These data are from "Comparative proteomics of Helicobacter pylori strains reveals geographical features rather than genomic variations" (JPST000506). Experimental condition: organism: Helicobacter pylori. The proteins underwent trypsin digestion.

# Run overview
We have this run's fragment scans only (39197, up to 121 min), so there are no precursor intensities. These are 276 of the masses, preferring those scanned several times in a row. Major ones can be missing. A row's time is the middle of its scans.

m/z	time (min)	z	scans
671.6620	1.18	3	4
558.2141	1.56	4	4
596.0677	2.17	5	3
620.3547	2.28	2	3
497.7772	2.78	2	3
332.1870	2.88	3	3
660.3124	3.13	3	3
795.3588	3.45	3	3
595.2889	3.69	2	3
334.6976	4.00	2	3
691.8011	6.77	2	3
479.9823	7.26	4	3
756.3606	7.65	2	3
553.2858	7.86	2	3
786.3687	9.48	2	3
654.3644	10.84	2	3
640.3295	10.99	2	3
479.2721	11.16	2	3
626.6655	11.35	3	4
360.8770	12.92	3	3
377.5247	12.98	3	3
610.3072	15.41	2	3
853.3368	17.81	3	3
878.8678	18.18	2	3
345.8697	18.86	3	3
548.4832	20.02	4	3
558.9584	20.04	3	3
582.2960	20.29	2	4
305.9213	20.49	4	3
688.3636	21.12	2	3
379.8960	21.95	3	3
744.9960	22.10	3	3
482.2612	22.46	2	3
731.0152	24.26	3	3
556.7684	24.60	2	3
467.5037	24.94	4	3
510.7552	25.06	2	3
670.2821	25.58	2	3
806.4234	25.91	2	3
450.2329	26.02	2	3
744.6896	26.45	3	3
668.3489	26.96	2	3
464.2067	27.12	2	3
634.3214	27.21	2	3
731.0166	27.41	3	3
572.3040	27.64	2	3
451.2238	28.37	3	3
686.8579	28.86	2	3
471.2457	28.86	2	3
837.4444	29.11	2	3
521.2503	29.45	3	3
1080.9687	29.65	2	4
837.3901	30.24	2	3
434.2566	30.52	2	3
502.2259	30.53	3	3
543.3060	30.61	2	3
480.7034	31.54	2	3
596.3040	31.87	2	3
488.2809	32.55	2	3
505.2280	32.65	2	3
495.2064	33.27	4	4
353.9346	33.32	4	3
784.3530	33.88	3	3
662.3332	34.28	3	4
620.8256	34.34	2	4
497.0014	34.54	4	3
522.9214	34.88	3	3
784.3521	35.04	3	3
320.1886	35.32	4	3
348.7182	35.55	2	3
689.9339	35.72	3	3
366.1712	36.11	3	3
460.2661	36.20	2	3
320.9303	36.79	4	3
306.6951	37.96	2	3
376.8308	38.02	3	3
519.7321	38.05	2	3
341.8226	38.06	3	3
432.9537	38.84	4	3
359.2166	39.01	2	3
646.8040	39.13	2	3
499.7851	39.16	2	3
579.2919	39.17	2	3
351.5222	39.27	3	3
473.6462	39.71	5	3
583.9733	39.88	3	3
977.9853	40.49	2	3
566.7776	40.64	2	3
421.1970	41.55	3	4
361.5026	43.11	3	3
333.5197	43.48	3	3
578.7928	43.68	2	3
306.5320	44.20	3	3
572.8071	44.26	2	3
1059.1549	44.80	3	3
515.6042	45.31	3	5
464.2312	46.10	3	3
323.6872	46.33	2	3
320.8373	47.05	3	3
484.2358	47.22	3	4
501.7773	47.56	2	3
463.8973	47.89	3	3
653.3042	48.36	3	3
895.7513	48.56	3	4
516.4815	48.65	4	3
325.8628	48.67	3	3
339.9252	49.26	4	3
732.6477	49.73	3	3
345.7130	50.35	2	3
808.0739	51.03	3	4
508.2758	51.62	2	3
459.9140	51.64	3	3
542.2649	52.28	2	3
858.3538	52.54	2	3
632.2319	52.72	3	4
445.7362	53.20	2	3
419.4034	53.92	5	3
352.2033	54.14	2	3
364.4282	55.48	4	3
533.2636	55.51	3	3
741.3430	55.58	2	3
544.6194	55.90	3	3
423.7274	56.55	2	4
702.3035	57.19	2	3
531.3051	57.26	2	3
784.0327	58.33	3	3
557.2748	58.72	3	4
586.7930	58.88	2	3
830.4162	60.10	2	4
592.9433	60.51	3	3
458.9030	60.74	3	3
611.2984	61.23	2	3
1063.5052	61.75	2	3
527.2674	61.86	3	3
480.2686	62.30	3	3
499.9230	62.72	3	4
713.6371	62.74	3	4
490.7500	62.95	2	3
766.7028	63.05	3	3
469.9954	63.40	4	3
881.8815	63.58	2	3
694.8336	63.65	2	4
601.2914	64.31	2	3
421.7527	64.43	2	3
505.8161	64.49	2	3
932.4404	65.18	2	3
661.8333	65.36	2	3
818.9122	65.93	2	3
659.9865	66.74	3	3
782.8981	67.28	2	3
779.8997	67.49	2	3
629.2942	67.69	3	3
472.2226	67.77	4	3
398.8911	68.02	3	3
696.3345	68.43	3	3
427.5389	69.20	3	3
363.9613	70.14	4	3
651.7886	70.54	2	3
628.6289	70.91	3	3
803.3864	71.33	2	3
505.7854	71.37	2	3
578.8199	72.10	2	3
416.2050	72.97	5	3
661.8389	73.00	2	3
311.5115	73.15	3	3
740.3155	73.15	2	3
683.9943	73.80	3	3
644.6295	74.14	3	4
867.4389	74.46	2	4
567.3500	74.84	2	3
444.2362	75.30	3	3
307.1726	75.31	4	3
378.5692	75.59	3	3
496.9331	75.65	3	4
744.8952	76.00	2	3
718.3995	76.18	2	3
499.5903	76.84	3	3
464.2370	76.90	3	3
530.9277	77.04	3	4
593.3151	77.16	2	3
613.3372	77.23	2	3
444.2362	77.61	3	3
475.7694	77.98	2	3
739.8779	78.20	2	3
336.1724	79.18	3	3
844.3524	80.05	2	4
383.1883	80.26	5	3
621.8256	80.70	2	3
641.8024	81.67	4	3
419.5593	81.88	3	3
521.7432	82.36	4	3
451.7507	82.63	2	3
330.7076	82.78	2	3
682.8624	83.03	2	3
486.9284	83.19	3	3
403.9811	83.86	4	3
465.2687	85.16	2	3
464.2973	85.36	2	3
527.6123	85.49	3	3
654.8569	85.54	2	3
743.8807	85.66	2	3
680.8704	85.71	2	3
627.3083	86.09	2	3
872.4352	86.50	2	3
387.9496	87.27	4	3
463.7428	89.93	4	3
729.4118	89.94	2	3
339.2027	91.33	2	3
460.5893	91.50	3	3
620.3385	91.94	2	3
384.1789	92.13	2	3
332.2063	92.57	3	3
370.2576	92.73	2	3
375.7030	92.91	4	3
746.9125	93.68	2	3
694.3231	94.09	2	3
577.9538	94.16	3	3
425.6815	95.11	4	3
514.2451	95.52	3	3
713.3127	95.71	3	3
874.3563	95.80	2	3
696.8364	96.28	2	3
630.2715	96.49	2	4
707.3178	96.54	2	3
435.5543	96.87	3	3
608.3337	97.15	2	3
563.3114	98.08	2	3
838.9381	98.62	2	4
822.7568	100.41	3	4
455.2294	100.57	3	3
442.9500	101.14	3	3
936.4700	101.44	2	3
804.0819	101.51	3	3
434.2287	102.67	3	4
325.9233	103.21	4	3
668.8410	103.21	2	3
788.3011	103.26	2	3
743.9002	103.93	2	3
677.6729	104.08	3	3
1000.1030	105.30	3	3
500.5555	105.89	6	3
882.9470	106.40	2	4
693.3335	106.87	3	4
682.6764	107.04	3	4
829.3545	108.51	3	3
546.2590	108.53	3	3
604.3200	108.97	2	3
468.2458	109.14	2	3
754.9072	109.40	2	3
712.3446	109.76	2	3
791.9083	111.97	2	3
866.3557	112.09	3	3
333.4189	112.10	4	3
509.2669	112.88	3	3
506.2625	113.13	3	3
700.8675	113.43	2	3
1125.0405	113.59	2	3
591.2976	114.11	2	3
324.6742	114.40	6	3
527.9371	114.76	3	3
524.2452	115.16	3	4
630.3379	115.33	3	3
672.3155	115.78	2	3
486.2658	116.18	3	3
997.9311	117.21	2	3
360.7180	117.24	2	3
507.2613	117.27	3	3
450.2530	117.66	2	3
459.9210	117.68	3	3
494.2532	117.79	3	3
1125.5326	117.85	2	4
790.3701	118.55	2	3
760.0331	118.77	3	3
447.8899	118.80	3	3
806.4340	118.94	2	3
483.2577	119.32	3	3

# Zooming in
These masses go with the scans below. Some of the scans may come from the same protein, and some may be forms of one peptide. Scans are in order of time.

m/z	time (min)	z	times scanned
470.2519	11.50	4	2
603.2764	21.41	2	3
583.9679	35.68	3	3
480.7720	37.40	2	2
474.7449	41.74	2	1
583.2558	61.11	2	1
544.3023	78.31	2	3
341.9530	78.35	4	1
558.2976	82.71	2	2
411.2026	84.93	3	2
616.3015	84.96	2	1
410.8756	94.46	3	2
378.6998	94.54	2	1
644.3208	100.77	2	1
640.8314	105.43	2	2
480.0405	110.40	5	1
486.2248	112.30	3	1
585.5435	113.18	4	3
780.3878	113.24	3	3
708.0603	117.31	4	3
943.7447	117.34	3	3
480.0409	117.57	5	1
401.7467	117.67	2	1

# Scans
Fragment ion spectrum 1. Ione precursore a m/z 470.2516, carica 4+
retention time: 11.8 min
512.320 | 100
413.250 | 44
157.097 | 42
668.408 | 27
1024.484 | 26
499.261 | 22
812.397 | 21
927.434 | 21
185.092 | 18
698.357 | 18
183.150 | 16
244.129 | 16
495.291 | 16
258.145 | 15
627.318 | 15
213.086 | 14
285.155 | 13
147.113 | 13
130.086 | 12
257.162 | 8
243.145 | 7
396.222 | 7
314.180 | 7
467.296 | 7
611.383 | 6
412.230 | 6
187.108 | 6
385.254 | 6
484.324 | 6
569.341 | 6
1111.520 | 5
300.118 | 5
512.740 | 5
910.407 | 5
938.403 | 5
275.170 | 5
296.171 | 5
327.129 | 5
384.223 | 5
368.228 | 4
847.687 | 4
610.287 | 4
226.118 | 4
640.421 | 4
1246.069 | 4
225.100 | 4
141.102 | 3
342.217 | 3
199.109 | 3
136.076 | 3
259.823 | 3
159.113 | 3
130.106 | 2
Shortlist:
#1 KNAVVVGVSPDNAQSHQK, probability 0.99
Fragment assignments:
ion	m/z
y1-NH3	130.086
y1	147.113
internal VG	157.097
internal VS-CO	159.113
internal SP	185.092
internal VS	187.108
internal PD	213.086
internal SH	225.100
b2-NH3	226.118
b2	243.145
internal GVS	244.129
y2-H2O	257.162
y2-NH3	258.145
y2	275.170
internal NAV	285.155
b3-H2O	296.171
internal SPD	300.118
b3	314.180
internal PDN	327.129
internal NAVV	384.223
a4	385.254
b4-NH3	396.222
y3	412.230
b4	413.250
a5	484.324
b5-NH3	495.291
y4	499.261
b5	512.320
y9(2+)	512.740
y5-NH3	610.287
b6	611.383
y5	627.318
b7	668.408
y6	698.357
y7	812.397
y8-NH3	910.407
y8	927.434
y9	1024.484
y10	1111.520

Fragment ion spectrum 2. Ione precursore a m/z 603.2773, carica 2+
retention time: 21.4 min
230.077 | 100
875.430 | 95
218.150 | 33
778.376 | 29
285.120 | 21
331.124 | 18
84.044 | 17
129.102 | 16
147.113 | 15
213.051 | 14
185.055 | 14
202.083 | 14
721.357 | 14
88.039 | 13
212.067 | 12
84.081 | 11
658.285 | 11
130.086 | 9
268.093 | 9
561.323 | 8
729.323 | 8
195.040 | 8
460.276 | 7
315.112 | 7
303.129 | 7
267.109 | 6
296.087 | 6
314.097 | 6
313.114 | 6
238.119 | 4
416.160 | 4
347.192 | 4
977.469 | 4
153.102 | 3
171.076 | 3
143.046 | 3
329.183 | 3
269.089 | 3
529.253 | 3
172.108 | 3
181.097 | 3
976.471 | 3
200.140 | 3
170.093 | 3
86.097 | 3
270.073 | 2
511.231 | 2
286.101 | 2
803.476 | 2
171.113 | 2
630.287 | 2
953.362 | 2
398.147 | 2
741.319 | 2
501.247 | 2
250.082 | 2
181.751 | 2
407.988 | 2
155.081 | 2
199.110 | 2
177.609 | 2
Shortlist:
#1 DNTPGC[+57.0215]TLEAK, probability 0.99
Fragment assignments:
ion	m/z
imm(E-H2O)	84.044
imm(K-NH3)	84.081
imm(L/I)	86.097
a1	88.039
y1-H2O	129.102
y1-NH3	130.086
y1	147.113
internal PG	155.081
y2-H2O	200.140
a2	202.083
b2-H2O	212.067
b2-NH3	213.051
y2	218.150
b2	230.077
a3	303.129
b3-H2O	313.114
b3-NH3	314.097
internal PGC[+57.0215]	315.112
y3-H2O	329.183
b3	331.124
y3	347.192
internal TPGC[+57.0215]	416.160
y4	460.276
y5	561.323
internal PGC[+57.0215]TLE	658.285
y6	721.357
y7	778.376
y8	875.430
y9	976.471

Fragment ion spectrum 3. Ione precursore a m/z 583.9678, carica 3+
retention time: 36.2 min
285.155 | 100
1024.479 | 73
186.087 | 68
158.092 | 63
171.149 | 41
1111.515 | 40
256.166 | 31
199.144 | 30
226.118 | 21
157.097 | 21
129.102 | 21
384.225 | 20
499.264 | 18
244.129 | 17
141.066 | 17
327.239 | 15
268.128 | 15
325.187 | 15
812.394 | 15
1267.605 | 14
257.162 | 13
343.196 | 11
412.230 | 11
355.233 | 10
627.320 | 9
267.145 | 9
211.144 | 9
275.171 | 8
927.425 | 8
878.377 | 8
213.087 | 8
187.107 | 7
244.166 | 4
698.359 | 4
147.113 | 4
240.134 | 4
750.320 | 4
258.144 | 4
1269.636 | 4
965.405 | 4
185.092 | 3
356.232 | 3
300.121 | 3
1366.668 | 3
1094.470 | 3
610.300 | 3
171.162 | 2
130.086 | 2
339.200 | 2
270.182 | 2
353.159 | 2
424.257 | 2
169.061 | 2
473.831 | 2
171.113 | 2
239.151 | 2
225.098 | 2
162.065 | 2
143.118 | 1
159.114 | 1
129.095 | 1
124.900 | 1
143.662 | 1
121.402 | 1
Against scan 1, the neutral mass is about 128.10 Da lighter. The peaks in common include scan 1's y3, y4, y5, y6, y7, y8, y9 and y10. Shifted by that mass: that scan's b3 to 186.087 (b2 here), b4 to 285.155 (b3 here), b5 to 384.225 (b4 here).
Shortlist:
#1 NAVVVGVSPDNAQSHQK, probability 0.99
Fragment assignments:
ion	m/z
y1-H2O	129.102
y1-NH3	130.086
internal AV-CO	143.118
y1	147.113
internal VG	157.097
a2	158.092
internal VS-CO	159.114
b2-NH3	169.061
internal AV	171.113
internal VV-CO	171.149
internal SP	185.092
b2	186.087
internal VS	187.107
internal VV	199.144
internal PD	213.087
internal SH	225.098
internal GVS-H2O	226.118
internal GVS	244.129
internal VVG	256.166
a3	257.162
y2-NH3	258.144
b3-H2O	267.145
b3-NH3	268.128
internal AVV	270.182
y2	275.171
b3	285.155
internal SPD	300.121
internal VGVS	343.196
internal QSH	353.159
internal VVVG	355.233
a4	356.232
b4	384.225
y3	412.230
y4	499.264
y5-NH3	610.300
y5	627.320
y6	698.359
y7	812.394
y8	927.425
y9	1024.479
y10	1111.515
y12	1267.605
y13	1366.668

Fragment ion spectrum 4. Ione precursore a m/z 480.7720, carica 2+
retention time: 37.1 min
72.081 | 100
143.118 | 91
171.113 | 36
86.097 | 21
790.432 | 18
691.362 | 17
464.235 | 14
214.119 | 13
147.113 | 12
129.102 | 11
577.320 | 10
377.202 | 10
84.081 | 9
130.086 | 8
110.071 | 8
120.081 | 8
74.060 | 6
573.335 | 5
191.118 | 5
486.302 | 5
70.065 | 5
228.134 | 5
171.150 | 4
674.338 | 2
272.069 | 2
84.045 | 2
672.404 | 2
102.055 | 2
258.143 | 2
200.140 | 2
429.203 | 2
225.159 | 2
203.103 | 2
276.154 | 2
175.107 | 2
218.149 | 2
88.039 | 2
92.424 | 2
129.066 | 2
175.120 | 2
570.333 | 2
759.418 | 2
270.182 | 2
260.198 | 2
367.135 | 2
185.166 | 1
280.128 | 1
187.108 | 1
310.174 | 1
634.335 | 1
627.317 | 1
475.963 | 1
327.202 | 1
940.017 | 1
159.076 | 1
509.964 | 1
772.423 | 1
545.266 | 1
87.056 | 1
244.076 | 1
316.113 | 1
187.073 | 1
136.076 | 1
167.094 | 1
Shortlist:
#1 AVVNISTEK, probability 0.99
Fragment assignments:
ion	m/z
imm(V)	72.081
imm(T)	74.060
imm(E-H2O)	84.045
imm(K-NH3)	84.081
imm(L/I)	86.097
imm(N)	87.056
imm(E)	102.055
y1-H2O	129.102
y1-NH3	130.086
a2	143.118
y1	147.113
b2	171.113
internal NI-CO	200.140
internal VN	214.119
internal NI	228.134
y2-H2O	258.143
b3	270.182
y2	276.154
internal VNI	327.202
y3	377.202
y4	464.235
y5	577.320
y6-NH3	674.338
y6	691.362
y7-H2O	772.423
y7	790.432

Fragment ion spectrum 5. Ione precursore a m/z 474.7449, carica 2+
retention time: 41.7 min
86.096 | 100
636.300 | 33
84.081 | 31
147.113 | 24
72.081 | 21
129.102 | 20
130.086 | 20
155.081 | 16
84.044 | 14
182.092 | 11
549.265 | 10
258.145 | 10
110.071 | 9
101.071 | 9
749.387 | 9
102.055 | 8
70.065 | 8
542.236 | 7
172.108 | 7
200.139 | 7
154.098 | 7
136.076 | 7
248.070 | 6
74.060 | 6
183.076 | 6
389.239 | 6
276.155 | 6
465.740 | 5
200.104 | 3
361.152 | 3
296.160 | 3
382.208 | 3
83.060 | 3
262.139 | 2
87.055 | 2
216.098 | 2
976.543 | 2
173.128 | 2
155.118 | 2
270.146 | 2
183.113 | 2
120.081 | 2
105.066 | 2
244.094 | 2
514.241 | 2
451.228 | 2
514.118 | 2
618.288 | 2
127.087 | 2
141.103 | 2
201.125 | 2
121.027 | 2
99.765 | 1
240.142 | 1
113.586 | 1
Shortlist:
#1 QALSC[+57.0215]LEK, probability 0.99
Fragment assignments:
ion	m/z
imm(E-H2O)	84.044
imm(K-NH3)	84.081
imm(L/I)	86.096
a1	101.071
imm(E)	102.055
y1-H2O	129.102
y1-NH3	130.086
y1	147.113
a2	172.108
internal LS-CO	173.128
b2-H2O	182.092
b2-NH3	183.076
internal LS-H2O	183.113
b2	200.104
internal LS	201.125
internal SC[+57.0215]	248.070
y2-H2O	258.145
y2	276.155
b3-NH3	296.160
internal LSC[+57.0215]	361.152
b4-H2O	382.208
y3	389.239
p-H2O(2+)	465.740
b5-H2O	542.236
y4	549.265
y5-H2O	618.288
y5	636.300
y6	749.387

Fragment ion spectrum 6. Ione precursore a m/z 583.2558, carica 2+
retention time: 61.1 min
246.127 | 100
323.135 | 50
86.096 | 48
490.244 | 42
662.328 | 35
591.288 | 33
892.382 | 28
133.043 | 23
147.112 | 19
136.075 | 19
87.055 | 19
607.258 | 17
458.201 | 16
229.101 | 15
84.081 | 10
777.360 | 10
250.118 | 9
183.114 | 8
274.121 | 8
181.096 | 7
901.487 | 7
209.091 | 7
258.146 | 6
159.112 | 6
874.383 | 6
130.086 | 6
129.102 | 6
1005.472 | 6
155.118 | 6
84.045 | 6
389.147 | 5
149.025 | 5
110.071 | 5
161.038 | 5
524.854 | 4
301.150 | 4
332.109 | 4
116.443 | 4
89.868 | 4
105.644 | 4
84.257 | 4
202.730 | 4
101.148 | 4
Shortlist:
#1 C[+57.0215]LDGLSDEEK, probability 0.99
Fragment assignments:
ion	m/z
imm(E-H2O)	84.045
imm(K-NH3)	84.081
imm(L/I)	86.096
y1-H2O	129.102
y1-NH3	130.086
a1	133.043
y1	147.112
a2	246.127
y2-H2O	258.146
b2	274.121
internal SDE	332.109
b3	389.147
y5	607.258
y7	777.360
y8-H2O	874.383
y8	892.382
y9	1005.472

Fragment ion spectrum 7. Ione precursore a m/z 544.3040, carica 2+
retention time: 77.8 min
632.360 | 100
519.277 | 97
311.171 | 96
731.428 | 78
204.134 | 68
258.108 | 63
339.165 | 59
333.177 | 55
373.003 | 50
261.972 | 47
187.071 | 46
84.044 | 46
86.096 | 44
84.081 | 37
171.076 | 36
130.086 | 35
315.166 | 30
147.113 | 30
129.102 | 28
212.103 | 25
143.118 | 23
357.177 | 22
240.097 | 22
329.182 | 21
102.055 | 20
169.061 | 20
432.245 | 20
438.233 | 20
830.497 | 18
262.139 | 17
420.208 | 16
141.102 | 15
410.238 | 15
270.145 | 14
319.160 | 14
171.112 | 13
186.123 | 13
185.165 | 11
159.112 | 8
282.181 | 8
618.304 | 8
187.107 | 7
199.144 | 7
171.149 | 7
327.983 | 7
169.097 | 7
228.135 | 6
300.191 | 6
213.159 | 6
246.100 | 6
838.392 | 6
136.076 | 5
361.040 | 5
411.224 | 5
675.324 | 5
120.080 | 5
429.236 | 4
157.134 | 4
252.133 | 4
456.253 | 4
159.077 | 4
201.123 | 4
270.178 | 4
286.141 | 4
Shortlist:
#1 EGAVVISVE[+57.0215]K, probability 0.60
#2 EGAVVISVEK[+57.0215], probability 0.15
The doubt is over which residue is modified.
Fragment assignments (best match):
ion	m/z
imm(E-H2O)	84.044
imm(K-NH3)	84.081
imm(L/I)	86.096
a1	102.055
y1-H2O	129.102
y1-NH3	130.086
internal AV-CO	143.118
y1	147.113
a2	159.077
internal SV-CO	159.112
b2-H2O	169.061
internal SV-H2O	169.097
internal AV	171.112
internal VV-CO	171.149
internal VI-CO	185.165
b2	187.071
internal SV	187.107
internal VV	199.144
internal IS	201.123
internal VI	213.159
internal GAV	228.135
b3-H2O	240.097
b3	258.108
internal AVV	270.178
internal VIS-H2O	282.181
internal VE[+57.0215]	286.141
internal VIS	300.191
y2-H2O	315.166
a4	329.182
y2	333.177
b4-H2O	339.165
b4	357.177
y3	432.245
b5-H2O	438.233
y4	519.277
y5	632.360
y6	731.428
y7	830.497

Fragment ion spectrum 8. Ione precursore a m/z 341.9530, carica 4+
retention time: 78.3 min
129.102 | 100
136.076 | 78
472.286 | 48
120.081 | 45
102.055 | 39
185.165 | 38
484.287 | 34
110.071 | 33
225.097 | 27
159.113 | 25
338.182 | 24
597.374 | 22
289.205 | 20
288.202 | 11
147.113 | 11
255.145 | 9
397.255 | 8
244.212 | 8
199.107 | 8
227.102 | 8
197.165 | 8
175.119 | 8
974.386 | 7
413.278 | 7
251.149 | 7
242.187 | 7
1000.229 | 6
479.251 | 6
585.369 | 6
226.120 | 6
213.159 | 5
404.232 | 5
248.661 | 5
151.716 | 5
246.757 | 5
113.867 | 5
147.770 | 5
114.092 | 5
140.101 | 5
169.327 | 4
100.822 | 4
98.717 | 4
Shortlist:
#1 KIPENSVISHLK, probability 0.90
Fragment assignments:
ion	m/z
imm(E)	102.055
imm(H)	110.071
y1-H2O	129.102
y1	147.113
b2	242.187
y3	397.255
y4	484.287
y5	597.374

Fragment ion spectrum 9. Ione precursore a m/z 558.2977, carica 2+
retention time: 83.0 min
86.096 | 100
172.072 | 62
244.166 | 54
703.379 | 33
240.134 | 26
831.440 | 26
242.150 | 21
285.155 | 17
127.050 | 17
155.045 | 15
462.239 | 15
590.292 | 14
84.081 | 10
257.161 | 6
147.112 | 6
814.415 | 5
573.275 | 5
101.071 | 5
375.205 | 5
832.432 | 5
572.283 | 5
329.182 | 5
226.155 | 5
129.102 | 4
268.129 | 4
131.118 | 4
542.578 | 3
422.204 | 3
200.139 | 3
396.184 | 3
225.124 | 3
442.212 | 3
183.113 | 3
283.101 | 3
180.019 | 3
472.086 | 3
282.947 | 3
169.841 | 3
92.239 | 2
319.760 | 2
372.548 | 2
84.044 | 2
Shortlist:
#1 GNIQIQSMPK, probability 0.99
Fragment assignments:
ion	m/z
imm(Q-NH3)	84.044
imm(K-NH3)	84.081
imm(L/I)	86.096
imm(Q)	101.071
y1-H2O	129.102
y1	147.112
b2-NH3	155.045
b2	172.072
y2-H2O	226.155
internal IQ	242.150
y2	244.166
a3	257.161
b3-NH3	268.129
b3	285.155
internal IQS	329.182
y3	375.205
b4-NH3	396.184
y4	462.239
y5-H2O	572.283
y5-NH3	573.275
y5	590.292
y6	703.379
y7-NH3	814.415
y7	831.440

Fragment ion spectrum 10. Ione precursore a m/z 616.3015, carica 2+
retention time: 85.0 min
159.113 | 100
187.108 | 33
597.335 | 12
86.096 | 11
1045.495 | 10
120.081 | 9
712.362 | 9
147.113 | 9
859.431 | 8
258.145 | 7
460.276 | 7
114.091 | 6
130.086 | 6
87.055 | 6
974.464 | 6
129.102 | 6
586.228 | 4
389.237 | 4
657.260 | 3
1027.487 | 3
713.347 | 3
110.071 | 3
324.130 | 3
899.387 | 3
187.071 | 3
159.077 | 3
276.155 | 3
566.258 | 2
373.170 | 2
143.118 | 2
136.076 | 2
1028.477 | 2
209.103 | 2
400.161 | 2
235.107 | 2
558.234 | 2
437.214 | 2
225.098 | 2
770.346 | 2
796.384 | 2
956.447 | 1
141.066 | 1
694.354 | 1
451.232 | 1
Shortlist:
#1 SVADFN[+0.9840]HALEK, probability 0.99
Fragment assignments:
ion	m/z
imm(L/I)	86.096
imm(H)	110.071
imm(F)	120.081
y1-H2O	129.102
y1-NH3	130.086
y1	147.113
internal AD-CO	159.077
a2	159.113
internal AD	187.071
b2	187.108
internal HA	209.103
b3	258.145
y2	276.155
internal N[+0.9840]HA	324.130
b4	373.170
y3	389.237
internal FN[+0.9840]H	400.161
internal N[+0.9840]HAL	437.214
internal HALE	451.232
y4	460.276
y5	597.335
y6-H2O	694.354
y6	712.362
y7	859.431
b9	956.447
y8	974.464
y9-H2O	1027.487
y9-NH3	1028.477
y9	1045.495

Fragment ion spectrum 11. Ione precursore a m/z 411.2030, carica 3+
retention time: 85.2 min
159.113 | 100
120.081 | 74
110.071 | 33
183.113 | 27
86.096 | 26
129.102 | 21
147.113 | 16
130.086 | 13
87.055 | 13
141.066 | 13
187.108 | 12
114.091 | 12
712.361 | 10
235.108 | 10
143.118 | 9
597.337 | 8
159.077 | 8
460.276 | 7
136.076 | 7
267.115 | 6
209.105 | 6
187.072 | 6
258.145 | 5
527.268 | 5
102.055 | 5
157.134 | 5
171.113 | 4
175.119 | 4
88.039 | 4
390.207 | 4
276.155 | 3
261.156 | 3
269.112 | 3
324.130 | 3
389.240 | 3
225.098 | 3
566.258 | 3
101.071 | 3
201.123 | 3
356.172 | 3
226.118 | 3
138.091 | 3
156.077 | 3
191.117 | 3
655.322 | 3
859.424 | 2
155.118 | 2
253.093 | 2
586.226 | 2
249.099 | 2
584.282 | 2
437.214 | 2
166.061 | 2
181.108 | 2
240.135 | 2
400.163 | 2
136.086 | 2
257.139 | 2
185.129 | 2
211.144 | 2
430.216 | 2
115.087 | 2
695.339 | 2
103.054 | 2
Same neutral mass as scan 10, at another charge and at about the same time. The peaks in common include that scan's b3, y1, y2, y3, y4, y5, y6 and y7.
Shortlist:
#1 SVADFN[+0.9840]HALEK, probability 0.99
Fragment assignments:
ion	m/z
imm(L/I)	86.096
imm(D)	88.039
imm(E)	102.055
imm(H)	110.071
imm(F)	120.081
y1-H2O	129.102
y1-NH3	130.086
internal VA-CO	143.118
y1	147.113
internal AL-CO	157.134
internal AD-CO	159.077
a2	159.113
internal VA	171.113
internal HA-CO	181.108
internal AL	185.129
internal AD	187.072
b2	187.108
internal HA	209.105
internal N[+0.9840]H-CO	225.098
b3-H2O	240.135
internal N[+0.9840]H	253.093
b3	258.145
y2	276.155
internal N[+0.9840]HA	324.130
y3	389.240
internal FN[+0.9840]H	400.163
y7(2+)	430.216
internal N[+0.9840]HAL	437.214
y4	460.276
y5	597.337
y6-NH3	695.339
y6	712.361
y7	859.424

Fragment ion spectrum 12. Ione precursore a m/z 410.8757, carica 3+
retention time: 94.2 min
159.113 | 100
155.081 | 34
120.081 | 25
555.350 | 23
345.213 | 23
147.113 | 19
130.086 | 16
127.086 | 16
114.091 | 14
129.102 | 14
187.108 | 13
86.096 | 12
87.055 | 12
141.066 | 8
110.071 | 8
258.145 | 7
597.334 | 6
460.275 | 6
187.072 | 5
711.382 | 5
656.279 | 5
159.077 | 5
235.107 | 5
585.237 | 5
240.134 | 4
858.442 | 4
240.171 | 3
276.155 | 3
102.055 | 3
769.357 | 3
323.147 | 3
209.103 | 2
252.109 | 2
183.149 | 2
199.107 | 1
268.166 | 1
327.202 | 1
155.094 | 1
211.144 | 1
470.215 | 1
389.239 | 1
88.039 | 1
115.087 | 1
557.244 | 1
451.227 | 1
Against scan 11, this peptide measures about 0.98 Da lighter. Shared peaks include scan 11's b2, b3, y1, y2, y3, y4 and y5. Moved by the same mass: scan 11's y6 to 711.382, y7 to 858.442.
Shortlist:
#1 SVADFNHALEK, probability 0.99
Fragment assignments:
ion	m/z
imm(L/I)	86.096
imm(N)	87.055
imm(D)	88.039
imm(E)	102.055
imm(H)	110.071
imm(F)	120.081
y1-H2O	129.102
y1-NH3	130.086
y1	147.113
internal AD-CO	159.077
a2	159.113
internal AD	187.072
b2	187.108
internal HA	209.103
b3-H2O	240.134
internal NH	252.109
b3	258.145
y2	276.155
internal NHA	323.147
y3	389.239
internal HALE	451.227
y4	460.275
internal FNHA	470.215
y5	597.334
y6	711.382
y7	858.442

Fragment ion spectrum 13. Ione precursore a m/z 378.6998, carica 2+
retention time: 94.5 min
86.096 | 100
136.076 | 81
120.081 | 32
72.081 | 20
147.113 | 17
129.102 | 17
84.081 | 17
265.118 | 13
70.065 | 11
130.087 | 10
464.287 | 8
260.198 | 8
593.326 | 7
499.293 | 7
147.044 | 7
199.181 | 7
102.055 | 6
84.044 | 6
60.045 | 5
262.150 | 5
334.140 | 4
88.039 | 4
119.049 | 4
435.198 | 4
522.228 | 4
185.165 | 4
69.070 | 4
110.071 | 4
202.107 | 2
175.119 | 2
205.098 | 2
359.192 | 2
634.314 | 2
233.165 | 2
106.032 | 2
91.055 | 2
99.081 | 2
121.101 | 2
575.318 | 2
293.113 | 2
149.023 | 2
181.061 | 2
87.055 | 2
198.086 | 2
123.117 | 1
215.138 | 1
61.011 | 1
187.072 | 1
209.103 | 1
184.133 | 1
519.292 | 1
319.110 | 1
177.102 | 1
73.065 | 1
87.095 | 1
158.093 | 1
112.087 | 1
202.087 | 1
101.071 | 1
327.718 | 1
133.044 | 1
Shortlist: no confident match

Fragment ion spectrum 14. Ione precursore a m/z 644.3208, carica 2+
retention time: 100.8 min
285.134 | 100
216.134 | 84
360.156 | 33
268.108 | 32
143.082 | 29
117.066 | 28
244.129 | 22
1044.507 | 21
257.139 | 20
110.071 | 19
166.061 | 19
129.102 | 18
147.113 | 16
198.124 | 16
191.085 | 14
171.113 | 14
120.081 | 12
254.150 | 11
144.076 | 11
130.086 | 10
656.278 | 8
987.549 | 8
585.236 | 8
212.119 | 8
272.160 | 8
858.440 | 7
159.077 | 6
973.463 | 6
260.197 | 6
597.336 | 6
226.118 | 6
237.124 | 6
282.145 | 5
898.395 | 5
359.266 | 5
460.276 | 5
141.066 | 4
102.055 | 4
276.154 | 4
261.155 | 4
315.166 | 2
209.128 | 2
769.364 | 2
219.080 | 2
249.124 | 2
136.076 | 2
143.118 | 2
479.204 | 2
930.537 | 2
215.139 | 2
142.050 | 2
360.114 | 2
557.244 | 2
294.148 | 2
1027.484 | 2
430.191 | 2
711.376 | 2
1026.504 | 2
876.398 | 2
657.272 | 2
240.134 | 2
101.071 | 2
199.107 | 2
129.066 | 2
Relative to scan 12, this peptide measures about 57.02 Da heavier. The peaks in common include scan 12's y1, y2, y4, y5, y6 and y7. Moved by the same mass: that scan's b2 to 244.129, b3 to 315.166.
Shortlist:
#1 [+57.0215]-SVADFNHALEK, probability 0.60
Fragment assignments:
ion	m/z
imm(E)	102.055
imm(H)	110.071
a1	117.066
imm(F)	120.081
y1-H2O	129.102
y1-NH3	130.086
y1	147.113
a2	216.134
b2-H2O	226.118
b2	244.129
y2	276.154
b3	315.166
b4	430.191
y4	460.276
y5	597.336
y6	711.376
y7	858.440
y8	973.463
y9-H2O	1026.504
y9-NH3	1027.484
y9	1044.507

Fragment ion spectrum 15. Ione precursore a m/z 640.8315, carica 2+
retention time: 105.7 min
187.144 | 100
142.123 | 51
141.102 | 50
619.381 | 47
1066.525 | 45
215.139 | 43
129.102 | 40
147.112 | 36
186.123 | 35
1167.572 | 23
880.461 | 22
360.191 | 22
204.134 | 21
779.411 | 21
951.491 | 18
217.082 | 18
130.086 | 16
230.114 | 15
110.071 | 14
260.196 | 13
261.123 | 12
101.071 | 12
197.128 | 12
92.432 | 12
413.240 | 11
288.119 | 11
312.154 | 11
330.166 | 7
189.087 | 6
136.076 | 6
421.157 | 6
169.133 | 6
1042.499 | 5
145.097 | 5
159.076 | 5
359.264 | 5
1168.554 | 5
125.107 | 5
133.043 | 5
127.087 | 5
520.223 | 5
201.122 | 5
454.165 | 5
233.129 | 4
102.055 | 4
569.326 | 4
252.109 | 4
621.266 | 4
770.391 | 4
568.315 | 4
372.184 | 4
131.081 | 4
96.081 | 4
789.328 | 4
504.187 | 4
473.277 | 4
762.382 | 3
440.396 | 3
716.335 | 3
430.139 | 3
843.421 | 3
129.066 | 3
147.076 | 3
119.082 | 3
Shortlist:
#1 ITDATC[+57.0215]PYVIK, probability 0.99
Fragment assignments:
ion	m/z
y1-H2O	129.102
y1-NH3	130.086
imm(C(cam))	133.043
imm(Y)	136.076
y1	147.112
a2	187.144
internal TD-CO	189.087
b2-H2O	197.128
b2	215.139
internal TD	217.082
internal PY-CO	233.129
y2	260.196
internal PY	261.123
internal TDA	288.119
b3-H2O	312.154
b3	330.166
y3	359.264
internal PYV	360.191
internal C[+57.0215]PY	421.157
internal PYVI	473.277
internal C[+57.0215]PYV	520.223
y5	619.381
y6-NH3	762.382
y6	779.411
y7	880.461
y8	951.491
y9	1066.525
y10	1167.572

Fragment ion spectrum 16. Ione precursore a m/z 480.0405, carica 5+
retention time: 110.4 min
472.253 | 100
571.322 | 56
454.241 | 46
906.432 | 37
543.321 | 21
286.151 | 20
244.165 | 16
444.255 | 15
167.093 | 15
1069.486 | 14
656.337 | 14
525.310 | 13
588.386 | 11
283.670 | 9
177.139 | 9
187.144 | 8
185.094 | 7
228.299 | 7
Shortlist:
#1 ERVSVPSKDDTIYSYH[+57.0215]DSIK, probability 0.30
#2 ERVSVPSKDDTIYSYHD[+57.0215]SIK, probability 0.05
The doubt is over which residue is modified.
Fragment assignments (best match):
ion	m/z
internal PS	185.094
b2	286.151
a4	444.255
b4-H2O	454.241
b4	472.253
b5	571.322
y5	656.337
y7	906.432
y8	1069.486

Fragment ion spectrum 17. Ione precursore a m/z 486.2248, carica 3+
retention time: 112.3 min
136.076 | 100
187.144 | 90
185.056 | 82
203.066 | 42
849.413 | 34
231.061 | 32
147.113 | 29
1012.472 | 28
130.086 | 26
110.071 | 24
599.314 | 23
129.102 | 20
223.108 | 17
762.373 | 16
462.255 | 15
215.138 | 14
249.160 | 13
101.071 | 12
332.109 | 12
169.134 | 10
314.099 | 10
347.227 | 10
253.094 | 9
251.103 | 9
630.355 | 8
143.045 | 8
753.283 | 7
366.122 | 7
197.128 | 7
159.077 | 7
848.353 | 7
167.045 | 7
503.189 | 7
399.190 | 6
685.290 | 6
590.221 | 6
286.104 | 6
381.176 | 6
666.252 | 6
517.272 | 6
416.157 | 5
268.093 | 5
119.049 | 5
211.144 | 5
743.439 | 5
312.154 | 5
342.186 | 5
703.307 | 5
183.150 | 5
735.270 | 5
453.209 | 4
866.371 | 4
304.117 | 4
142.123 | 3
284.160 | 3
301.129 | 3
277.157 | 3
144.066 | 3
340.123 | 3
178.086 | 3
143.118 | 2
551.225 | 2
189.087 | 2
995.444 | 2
Shortlist:
#1 DDTIYSYHDSIK, probability 0.99
Fragment assignments:
ion	m/z
imm(H)	110.071
y1-H2O	129.102
y1-NH3	130.086
imm(Y)	136.076
y1	147.113
internal TI-CO	187.144
internal TI-H2O	197.128
a2	203.066
internal TI	215.138
internal YS-CO	223.108
b2	231.061
internal IY-CO	249.160
internal YS	251.103
internal HD	253.094
internal IY	277.157
internal YH	301.129
a3	304.117
b3-H2O	314.099
b3	332.109
internal HDS	340.123
y3	347.227
internal YHD	416.157
internal HDSI	453.209
y4	462.255
internal SYHD	503.189
internal YSYH	551.225
y5	599.314
y6	762.373
y7	849.413
y8-NH3	995.444
y8	1012.472

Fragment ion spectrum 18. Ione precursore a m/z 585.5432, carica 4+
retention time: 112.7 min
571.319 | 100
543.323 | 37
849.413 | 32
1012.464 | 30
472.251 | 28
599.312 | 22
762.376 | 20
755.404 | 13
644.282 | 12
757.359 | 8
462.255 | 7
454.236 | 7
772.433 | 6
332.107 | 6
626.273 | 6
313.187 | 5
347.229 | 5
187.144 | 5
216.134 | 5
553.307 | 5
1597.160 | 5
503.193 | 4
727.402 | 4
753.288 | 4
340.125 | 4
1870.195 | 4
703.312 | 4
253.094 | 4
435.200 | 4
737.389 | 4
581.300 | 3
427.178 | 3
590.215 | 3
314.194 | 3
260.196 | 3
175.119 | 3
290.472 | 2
Relative to scan 17, the neutral mass is about 882.49 Da heavier. Shared peaks include that scan's y3, y4, y5, y6, y7 and y8.
Shortlist:
#1 ERVSVPSKDDTIYSYHDSIK, probability 0.99
Fragment assignments:
ion	m/z
internal SK	216.134
internal HD	253.094
y2	260.196
internal PSK	313.187
internal DDT	332.107
internal HDS	340.125
y3	347.229
b4-H2O	454.236
y4	462.255
b4	472.251
a5	543.323
b5-H2O	553.307
b5	571.319
y5-H2O	581.300
y5	599.312
b7	755.404
y6	762.376
y7	849.413
y8	1012.464

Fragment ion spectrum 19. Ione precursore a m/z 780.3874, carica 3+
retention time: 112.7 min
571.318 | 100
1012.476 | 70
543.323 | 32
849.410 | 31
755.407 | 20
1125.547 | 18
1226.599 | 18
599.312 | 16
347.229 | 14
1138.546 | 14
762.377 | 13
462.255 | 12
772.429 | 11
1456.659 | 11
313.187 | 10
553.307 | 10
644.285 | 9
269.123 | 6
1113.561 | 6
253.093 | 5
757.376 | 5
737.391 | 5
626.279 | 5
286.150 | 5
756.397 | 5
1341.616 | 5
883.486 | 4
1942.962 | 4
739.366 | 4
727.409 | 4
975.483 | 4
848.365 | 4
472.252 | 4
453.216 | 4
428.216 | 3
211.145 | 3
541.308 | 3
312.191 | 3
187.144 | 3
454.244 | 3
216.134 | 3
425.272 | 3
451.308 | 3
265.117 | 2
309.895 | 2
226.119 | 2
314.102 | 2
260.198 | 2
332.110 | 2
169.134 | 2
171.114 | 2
The same neutral mass as scan 18, at another charge and at about the same time. Shared peaks include that scan's b7, y2, y3, y4, y5, y6, y7 and y8.
Shortlist:
#1 ERVSVPSKDDTIYSYHDSIK, probability 0.99
Fragment assignments:
ion	m/z
internal SK	216.134
internal HD	253.093
y2	260.198
b2-NH3	269.123
b2	286.150
internal PSK	313.187
internal DDT	332.110
y3	347.229
internal PSKD	428.216
b4-H2O	454.244
y4	462.255
b4	472.252
a5	543.323
b5-H2O	553.307
b5	571.318
y5	599.312
internal PSKDDT	644.285
a7	727.409
b7-H2O	737.391
b7	755.407
y6	762.377
y7	849.410
b8	883.486
y8	1012.476
b10	1113.561
y9	1125.547
y10	1226.599
y11	1341.616
y12	1456.659

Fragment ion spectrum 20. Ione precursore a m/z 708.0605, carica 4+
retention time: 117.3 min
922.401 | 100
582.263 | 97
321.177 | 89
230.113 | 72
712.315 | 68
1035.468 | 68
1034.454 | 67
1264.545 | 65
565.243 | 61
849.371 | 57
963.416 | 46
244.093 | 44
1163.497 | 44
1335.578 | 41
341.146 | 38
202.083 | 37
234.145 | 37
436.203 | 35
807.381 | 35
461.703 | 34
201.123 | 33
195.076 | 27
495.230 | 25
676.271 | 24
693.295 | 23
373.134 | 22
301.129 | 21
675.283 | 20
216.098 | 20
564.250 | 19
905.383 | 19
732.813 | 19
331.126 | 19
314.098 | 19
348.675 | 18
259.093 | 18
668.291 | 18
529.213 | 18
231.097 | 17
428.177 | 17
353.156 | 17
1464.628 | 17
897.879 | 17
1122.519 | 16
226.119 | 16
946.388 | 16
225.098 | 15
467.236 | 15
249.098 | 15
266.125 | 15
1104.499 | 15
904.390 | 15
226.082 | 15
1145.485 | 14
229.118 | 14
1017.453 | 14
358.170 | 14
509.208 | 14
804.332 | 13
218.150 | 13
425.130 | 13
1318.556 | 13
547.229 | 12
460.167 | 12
Shortlist:
#1 TQQHSPQDLSNEEATEANHFEDSSK, probability 0.99
Fragment assignments:
ion	m/z
internal LS	201.123
internal SN	202.083
internal QD-CO	216.098
internal HS	225.098
internal PQ	226.119
internal DL	229.118
b2	230.113
internal TE	231.097
y2	234.145
internal QD	244.093
internal EE	259.093
internal QH	266.125
y3	321.177
internal SNE	331.126
b3-NH3	341.146
internal QHS	353.156
b3	358.170
internal NEE	373.134
internal SPQD	428.177
y4	436.203
internal SNEE	460.167
b8(2+)	461.703
a4	467.236
b4	495.230
y5-H2O	547.229
b5-H2O	564.250
y5	565.243
b5	582.263
y12(2+)	668.291
y6	712.315
y13(2+)	732.813
b7	807.381
y7	849.371
y16(2+)	897.879
b8-H2O	904.390
b8-NH3	905.383
b8	922.401
y8-NH3	946.388
y8	963.416
y9	1034.454
b10-H2O	1104.499
b10	1122.519
y10-H2O	1145.485
y10	1163.497
y11	1264.545
y12-NH3	1318.556
y12	1335.578
y13	1464.628

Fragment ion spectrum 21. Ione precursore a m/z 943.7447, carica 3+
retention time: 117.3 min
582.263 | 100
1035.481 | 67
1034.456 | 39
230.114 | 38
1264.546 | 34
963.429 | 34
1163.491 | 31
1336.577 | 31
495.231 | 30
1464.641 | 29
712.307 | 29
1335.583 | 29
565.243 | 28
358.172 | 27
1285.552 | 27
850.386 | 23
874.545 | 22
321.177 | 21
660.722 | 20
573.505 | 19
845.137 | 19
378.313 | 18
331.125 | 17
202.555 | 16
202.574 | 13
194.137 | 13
Same neutral mass as scan 20, at another charge and at about the same time. The peaks in common include that scan's y5, y6, y8, y9, y10, y11, y12 and y13.
Shortlist:
#1 TQQHSPQDLSNEEATEANHFEDSSK, probability 0.99
Fragment assignments:
ion	m/z
b2	230.114
y3	321.177
internal SNE	331.125
b3	358.172
b4	495.231
y5	565.243
b5	582.263
y6	712.307
y8	963.429
y9	1034.456
b9	1035.481
y10	1163.491
y11	1264.546
y12	1335.583
y12 13C	1336.577
y13	1464.641

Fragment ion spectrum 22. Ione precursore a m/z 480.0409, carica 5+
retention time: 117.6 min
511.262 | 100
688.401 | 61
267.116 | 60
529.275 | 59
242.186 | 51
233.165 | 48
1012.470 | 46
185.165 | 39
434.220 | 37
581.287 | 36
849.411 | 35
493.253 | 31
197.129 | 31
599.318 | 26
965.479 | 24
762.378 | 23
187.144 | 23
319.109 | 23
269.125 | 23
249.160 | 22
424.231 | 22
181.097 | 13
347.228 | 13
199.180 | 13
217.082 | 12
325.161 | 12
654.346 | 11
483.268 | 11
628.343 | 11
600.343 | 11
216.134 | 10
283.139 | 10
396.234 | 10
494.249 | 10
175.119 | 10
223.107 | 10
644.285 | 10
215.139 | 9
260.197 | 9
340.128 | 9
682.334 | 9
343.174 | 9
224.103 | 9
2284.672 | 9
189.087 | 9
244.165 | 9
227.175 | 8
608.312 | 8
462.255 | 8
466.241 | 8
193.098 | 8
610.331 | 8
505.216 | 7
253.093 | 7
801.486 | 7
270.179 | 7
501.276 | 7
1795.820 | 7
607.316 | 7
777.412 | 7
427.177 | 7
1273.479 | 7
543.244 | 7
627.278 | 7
Against scan 18, the neutral mass is about 57.02 Da heavier. Recurring here: that scan's y2, y3, y4, y5, y6, y7 and y8. Shifted by that mass: scan 18's b4 to 529.275, b5 to 628.343.
Shortlist:
#1 [+57.0215]-ERVSVPSKDDTIYSYHDSIK, probability 0.65
#2 E[+57.0215]RVSVPSKDDTIYSYHDSIK, probability 0.10
The doubt is over which residue is modified.
Fragment assignments (best match):
ion	m/z
y2-H2O	242.186
y2	260.197
b2-H2O	325.161
internal HDS	340.128
b2	343.174
y3	347.228
b3-H2O	424.231
y4	462.255
a4	501.276
b4-H2O	511.262
b4	529.275
internal PSKDD	543.244
y5	599.318
a5	600.343
b5-H2O	610.331
b5	628.343
internal PSKDDT	644.285
y6	762.378
y7	849.411
y8	1012.470

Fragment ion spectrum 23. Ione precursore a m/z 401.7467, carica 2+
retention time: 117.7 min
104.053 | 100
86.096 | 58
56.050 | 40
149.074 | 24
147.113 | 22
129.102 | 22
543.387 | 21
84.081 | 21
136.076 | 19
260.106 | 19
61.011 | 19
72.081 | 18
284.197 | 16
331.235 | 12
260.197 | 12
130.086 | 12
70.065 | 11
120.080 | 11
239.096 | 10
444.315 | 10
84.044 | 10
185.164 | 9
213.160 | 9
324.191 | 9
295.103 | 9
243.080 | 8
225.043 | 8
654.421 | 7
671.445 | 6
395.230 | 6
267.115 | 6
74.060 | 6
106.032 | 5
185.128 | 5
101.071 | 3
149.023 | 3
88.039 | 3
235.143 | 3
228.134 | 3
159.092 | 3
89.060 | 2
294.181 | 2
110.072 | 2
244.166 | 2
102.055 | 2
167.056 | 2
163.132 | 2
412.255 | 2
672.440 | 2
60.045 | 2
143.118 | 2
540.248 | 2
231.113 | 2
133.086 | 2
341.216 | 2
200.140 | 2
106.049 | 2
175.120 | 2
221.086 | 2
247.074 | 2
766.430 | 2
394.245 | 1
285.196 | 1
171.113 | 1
Shortlist:
#1 MQVLALK, probability 0.99
Fragment assignments:
ion	m/z
imm(V)	72.081
imm(Q-NH3)	84.044
imm(K-NH3)	84.081
imm(L/I)	86.096
imm(Q)	101.071
imm(M)	104.053
y1-H2O	129.102
y1-NH3	130.086
y1	147.113
internal LA	185.128
internal VL-CO	185.164
internal QV-CO	200.140
internal VL	213.160
internal QV	228.134
b2-NH3	243.080
b2	260.106
y2	260.197
internal VLA	284.197
y3	331.235
internal QVL	341.216
internal QVLA	412.255
y4	444.315
y5	543.387
y6-NH3	654.421
y6	671.445

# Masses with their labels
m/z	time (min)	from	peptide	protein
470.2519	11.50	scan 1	KNAVVVGVSPDNAQSHQK	Putative peroxiredoxin bcp (A0A083YDS9)
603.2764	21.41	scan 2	DNTPGC[+57.0215]TLEAK	Putative peroxiredoxin bcp (A0A083YDS9)
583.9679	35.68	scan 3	NAVVVGVSPDNAQSHQK	Putative peroxiredoxin bcp (A0A083YDS9)
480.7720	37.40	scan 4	AVVNISTEK	htrA
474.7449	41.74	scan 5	QALSC[+57.0215]LEK	a variant or close relative of cag7
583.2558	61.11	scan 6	C[+57.0215]LDGLSDEEK	cag7
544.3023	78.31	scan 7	EGAVVISVE[+57.0215]K (uncertain)	htrA, if the peptide is right
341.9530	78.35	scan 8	KIPENSVISHLK	dnaX
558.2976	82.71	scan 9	GNIQIQSMPK	htrA
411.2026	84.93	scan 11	SVADFN[+0.9840]HALEK	htrA
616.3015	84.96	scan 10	SVADFN[+0.9840]HALEK	htrA
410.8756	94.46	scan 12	SVADFNHALEK	htrA
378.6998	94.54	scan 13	unknown	-
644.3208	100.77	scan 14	[+57.0215]-SVADFNHALEK (uncertain)	htrA, if the peptide is right
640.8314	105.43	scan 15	ITDATC[+57.0215]PYVIK	ispH
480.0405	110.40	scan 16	ERVSVPSKDDTIYSYH[+57.0215]DSIK (only a guess)	htrA, if the peptide is right
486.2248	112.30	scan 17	DDTIYSYHDSIK	htrA
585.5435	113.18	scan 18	ERVSVPSKDDTIYSYHDSIK	htrA
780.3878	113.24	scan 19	ERVSVPSKDDTIYSYHDSIK	htrA
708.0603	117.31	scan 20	TQQHSPQDLSNEEATEANHFEDSSK	cag7
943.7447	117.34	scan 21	TQQHSPQDLSNEEATEANHFEDSSK	cag7
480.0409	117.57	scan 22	[+57.0215]-ERVSVPSKDDTIYSYHDSIK (uncertain)	htrA, if the peptide is right
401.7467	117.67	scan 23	MQVLALK	dnaX

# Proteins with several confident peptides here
- Scans 1, 2 and 3: 3 peptides of Putative peroxiredoxin bcp (BB468_06215, A0A083YDS9). These scans cover residues 41-51 and 63-80 of its 152 residues.
- Scans 4, 9, 10, 11, 12, 17, 18 and 19: 5 peptides of HtrA (htrA, A0A5P6A8B5). These scans cover residues 19-28, 31-50, 55-63 and 443-453 of its 476 residues. Scans 7, 14, 16 and 22 may belong here too.
- Scans 5, 6, 20 and 21: 3 peptides of Cag pathogenicity island protein 7 (cag7, A0A2Z5VER1) or of its close relatives.
- Scans 8 and 23: 2 peptides of DNA polymerase III subunit gamma/tau (dnaX, A0AB36S1S1). These scans cover residues 1-7 and 175-186 of its 622 residues.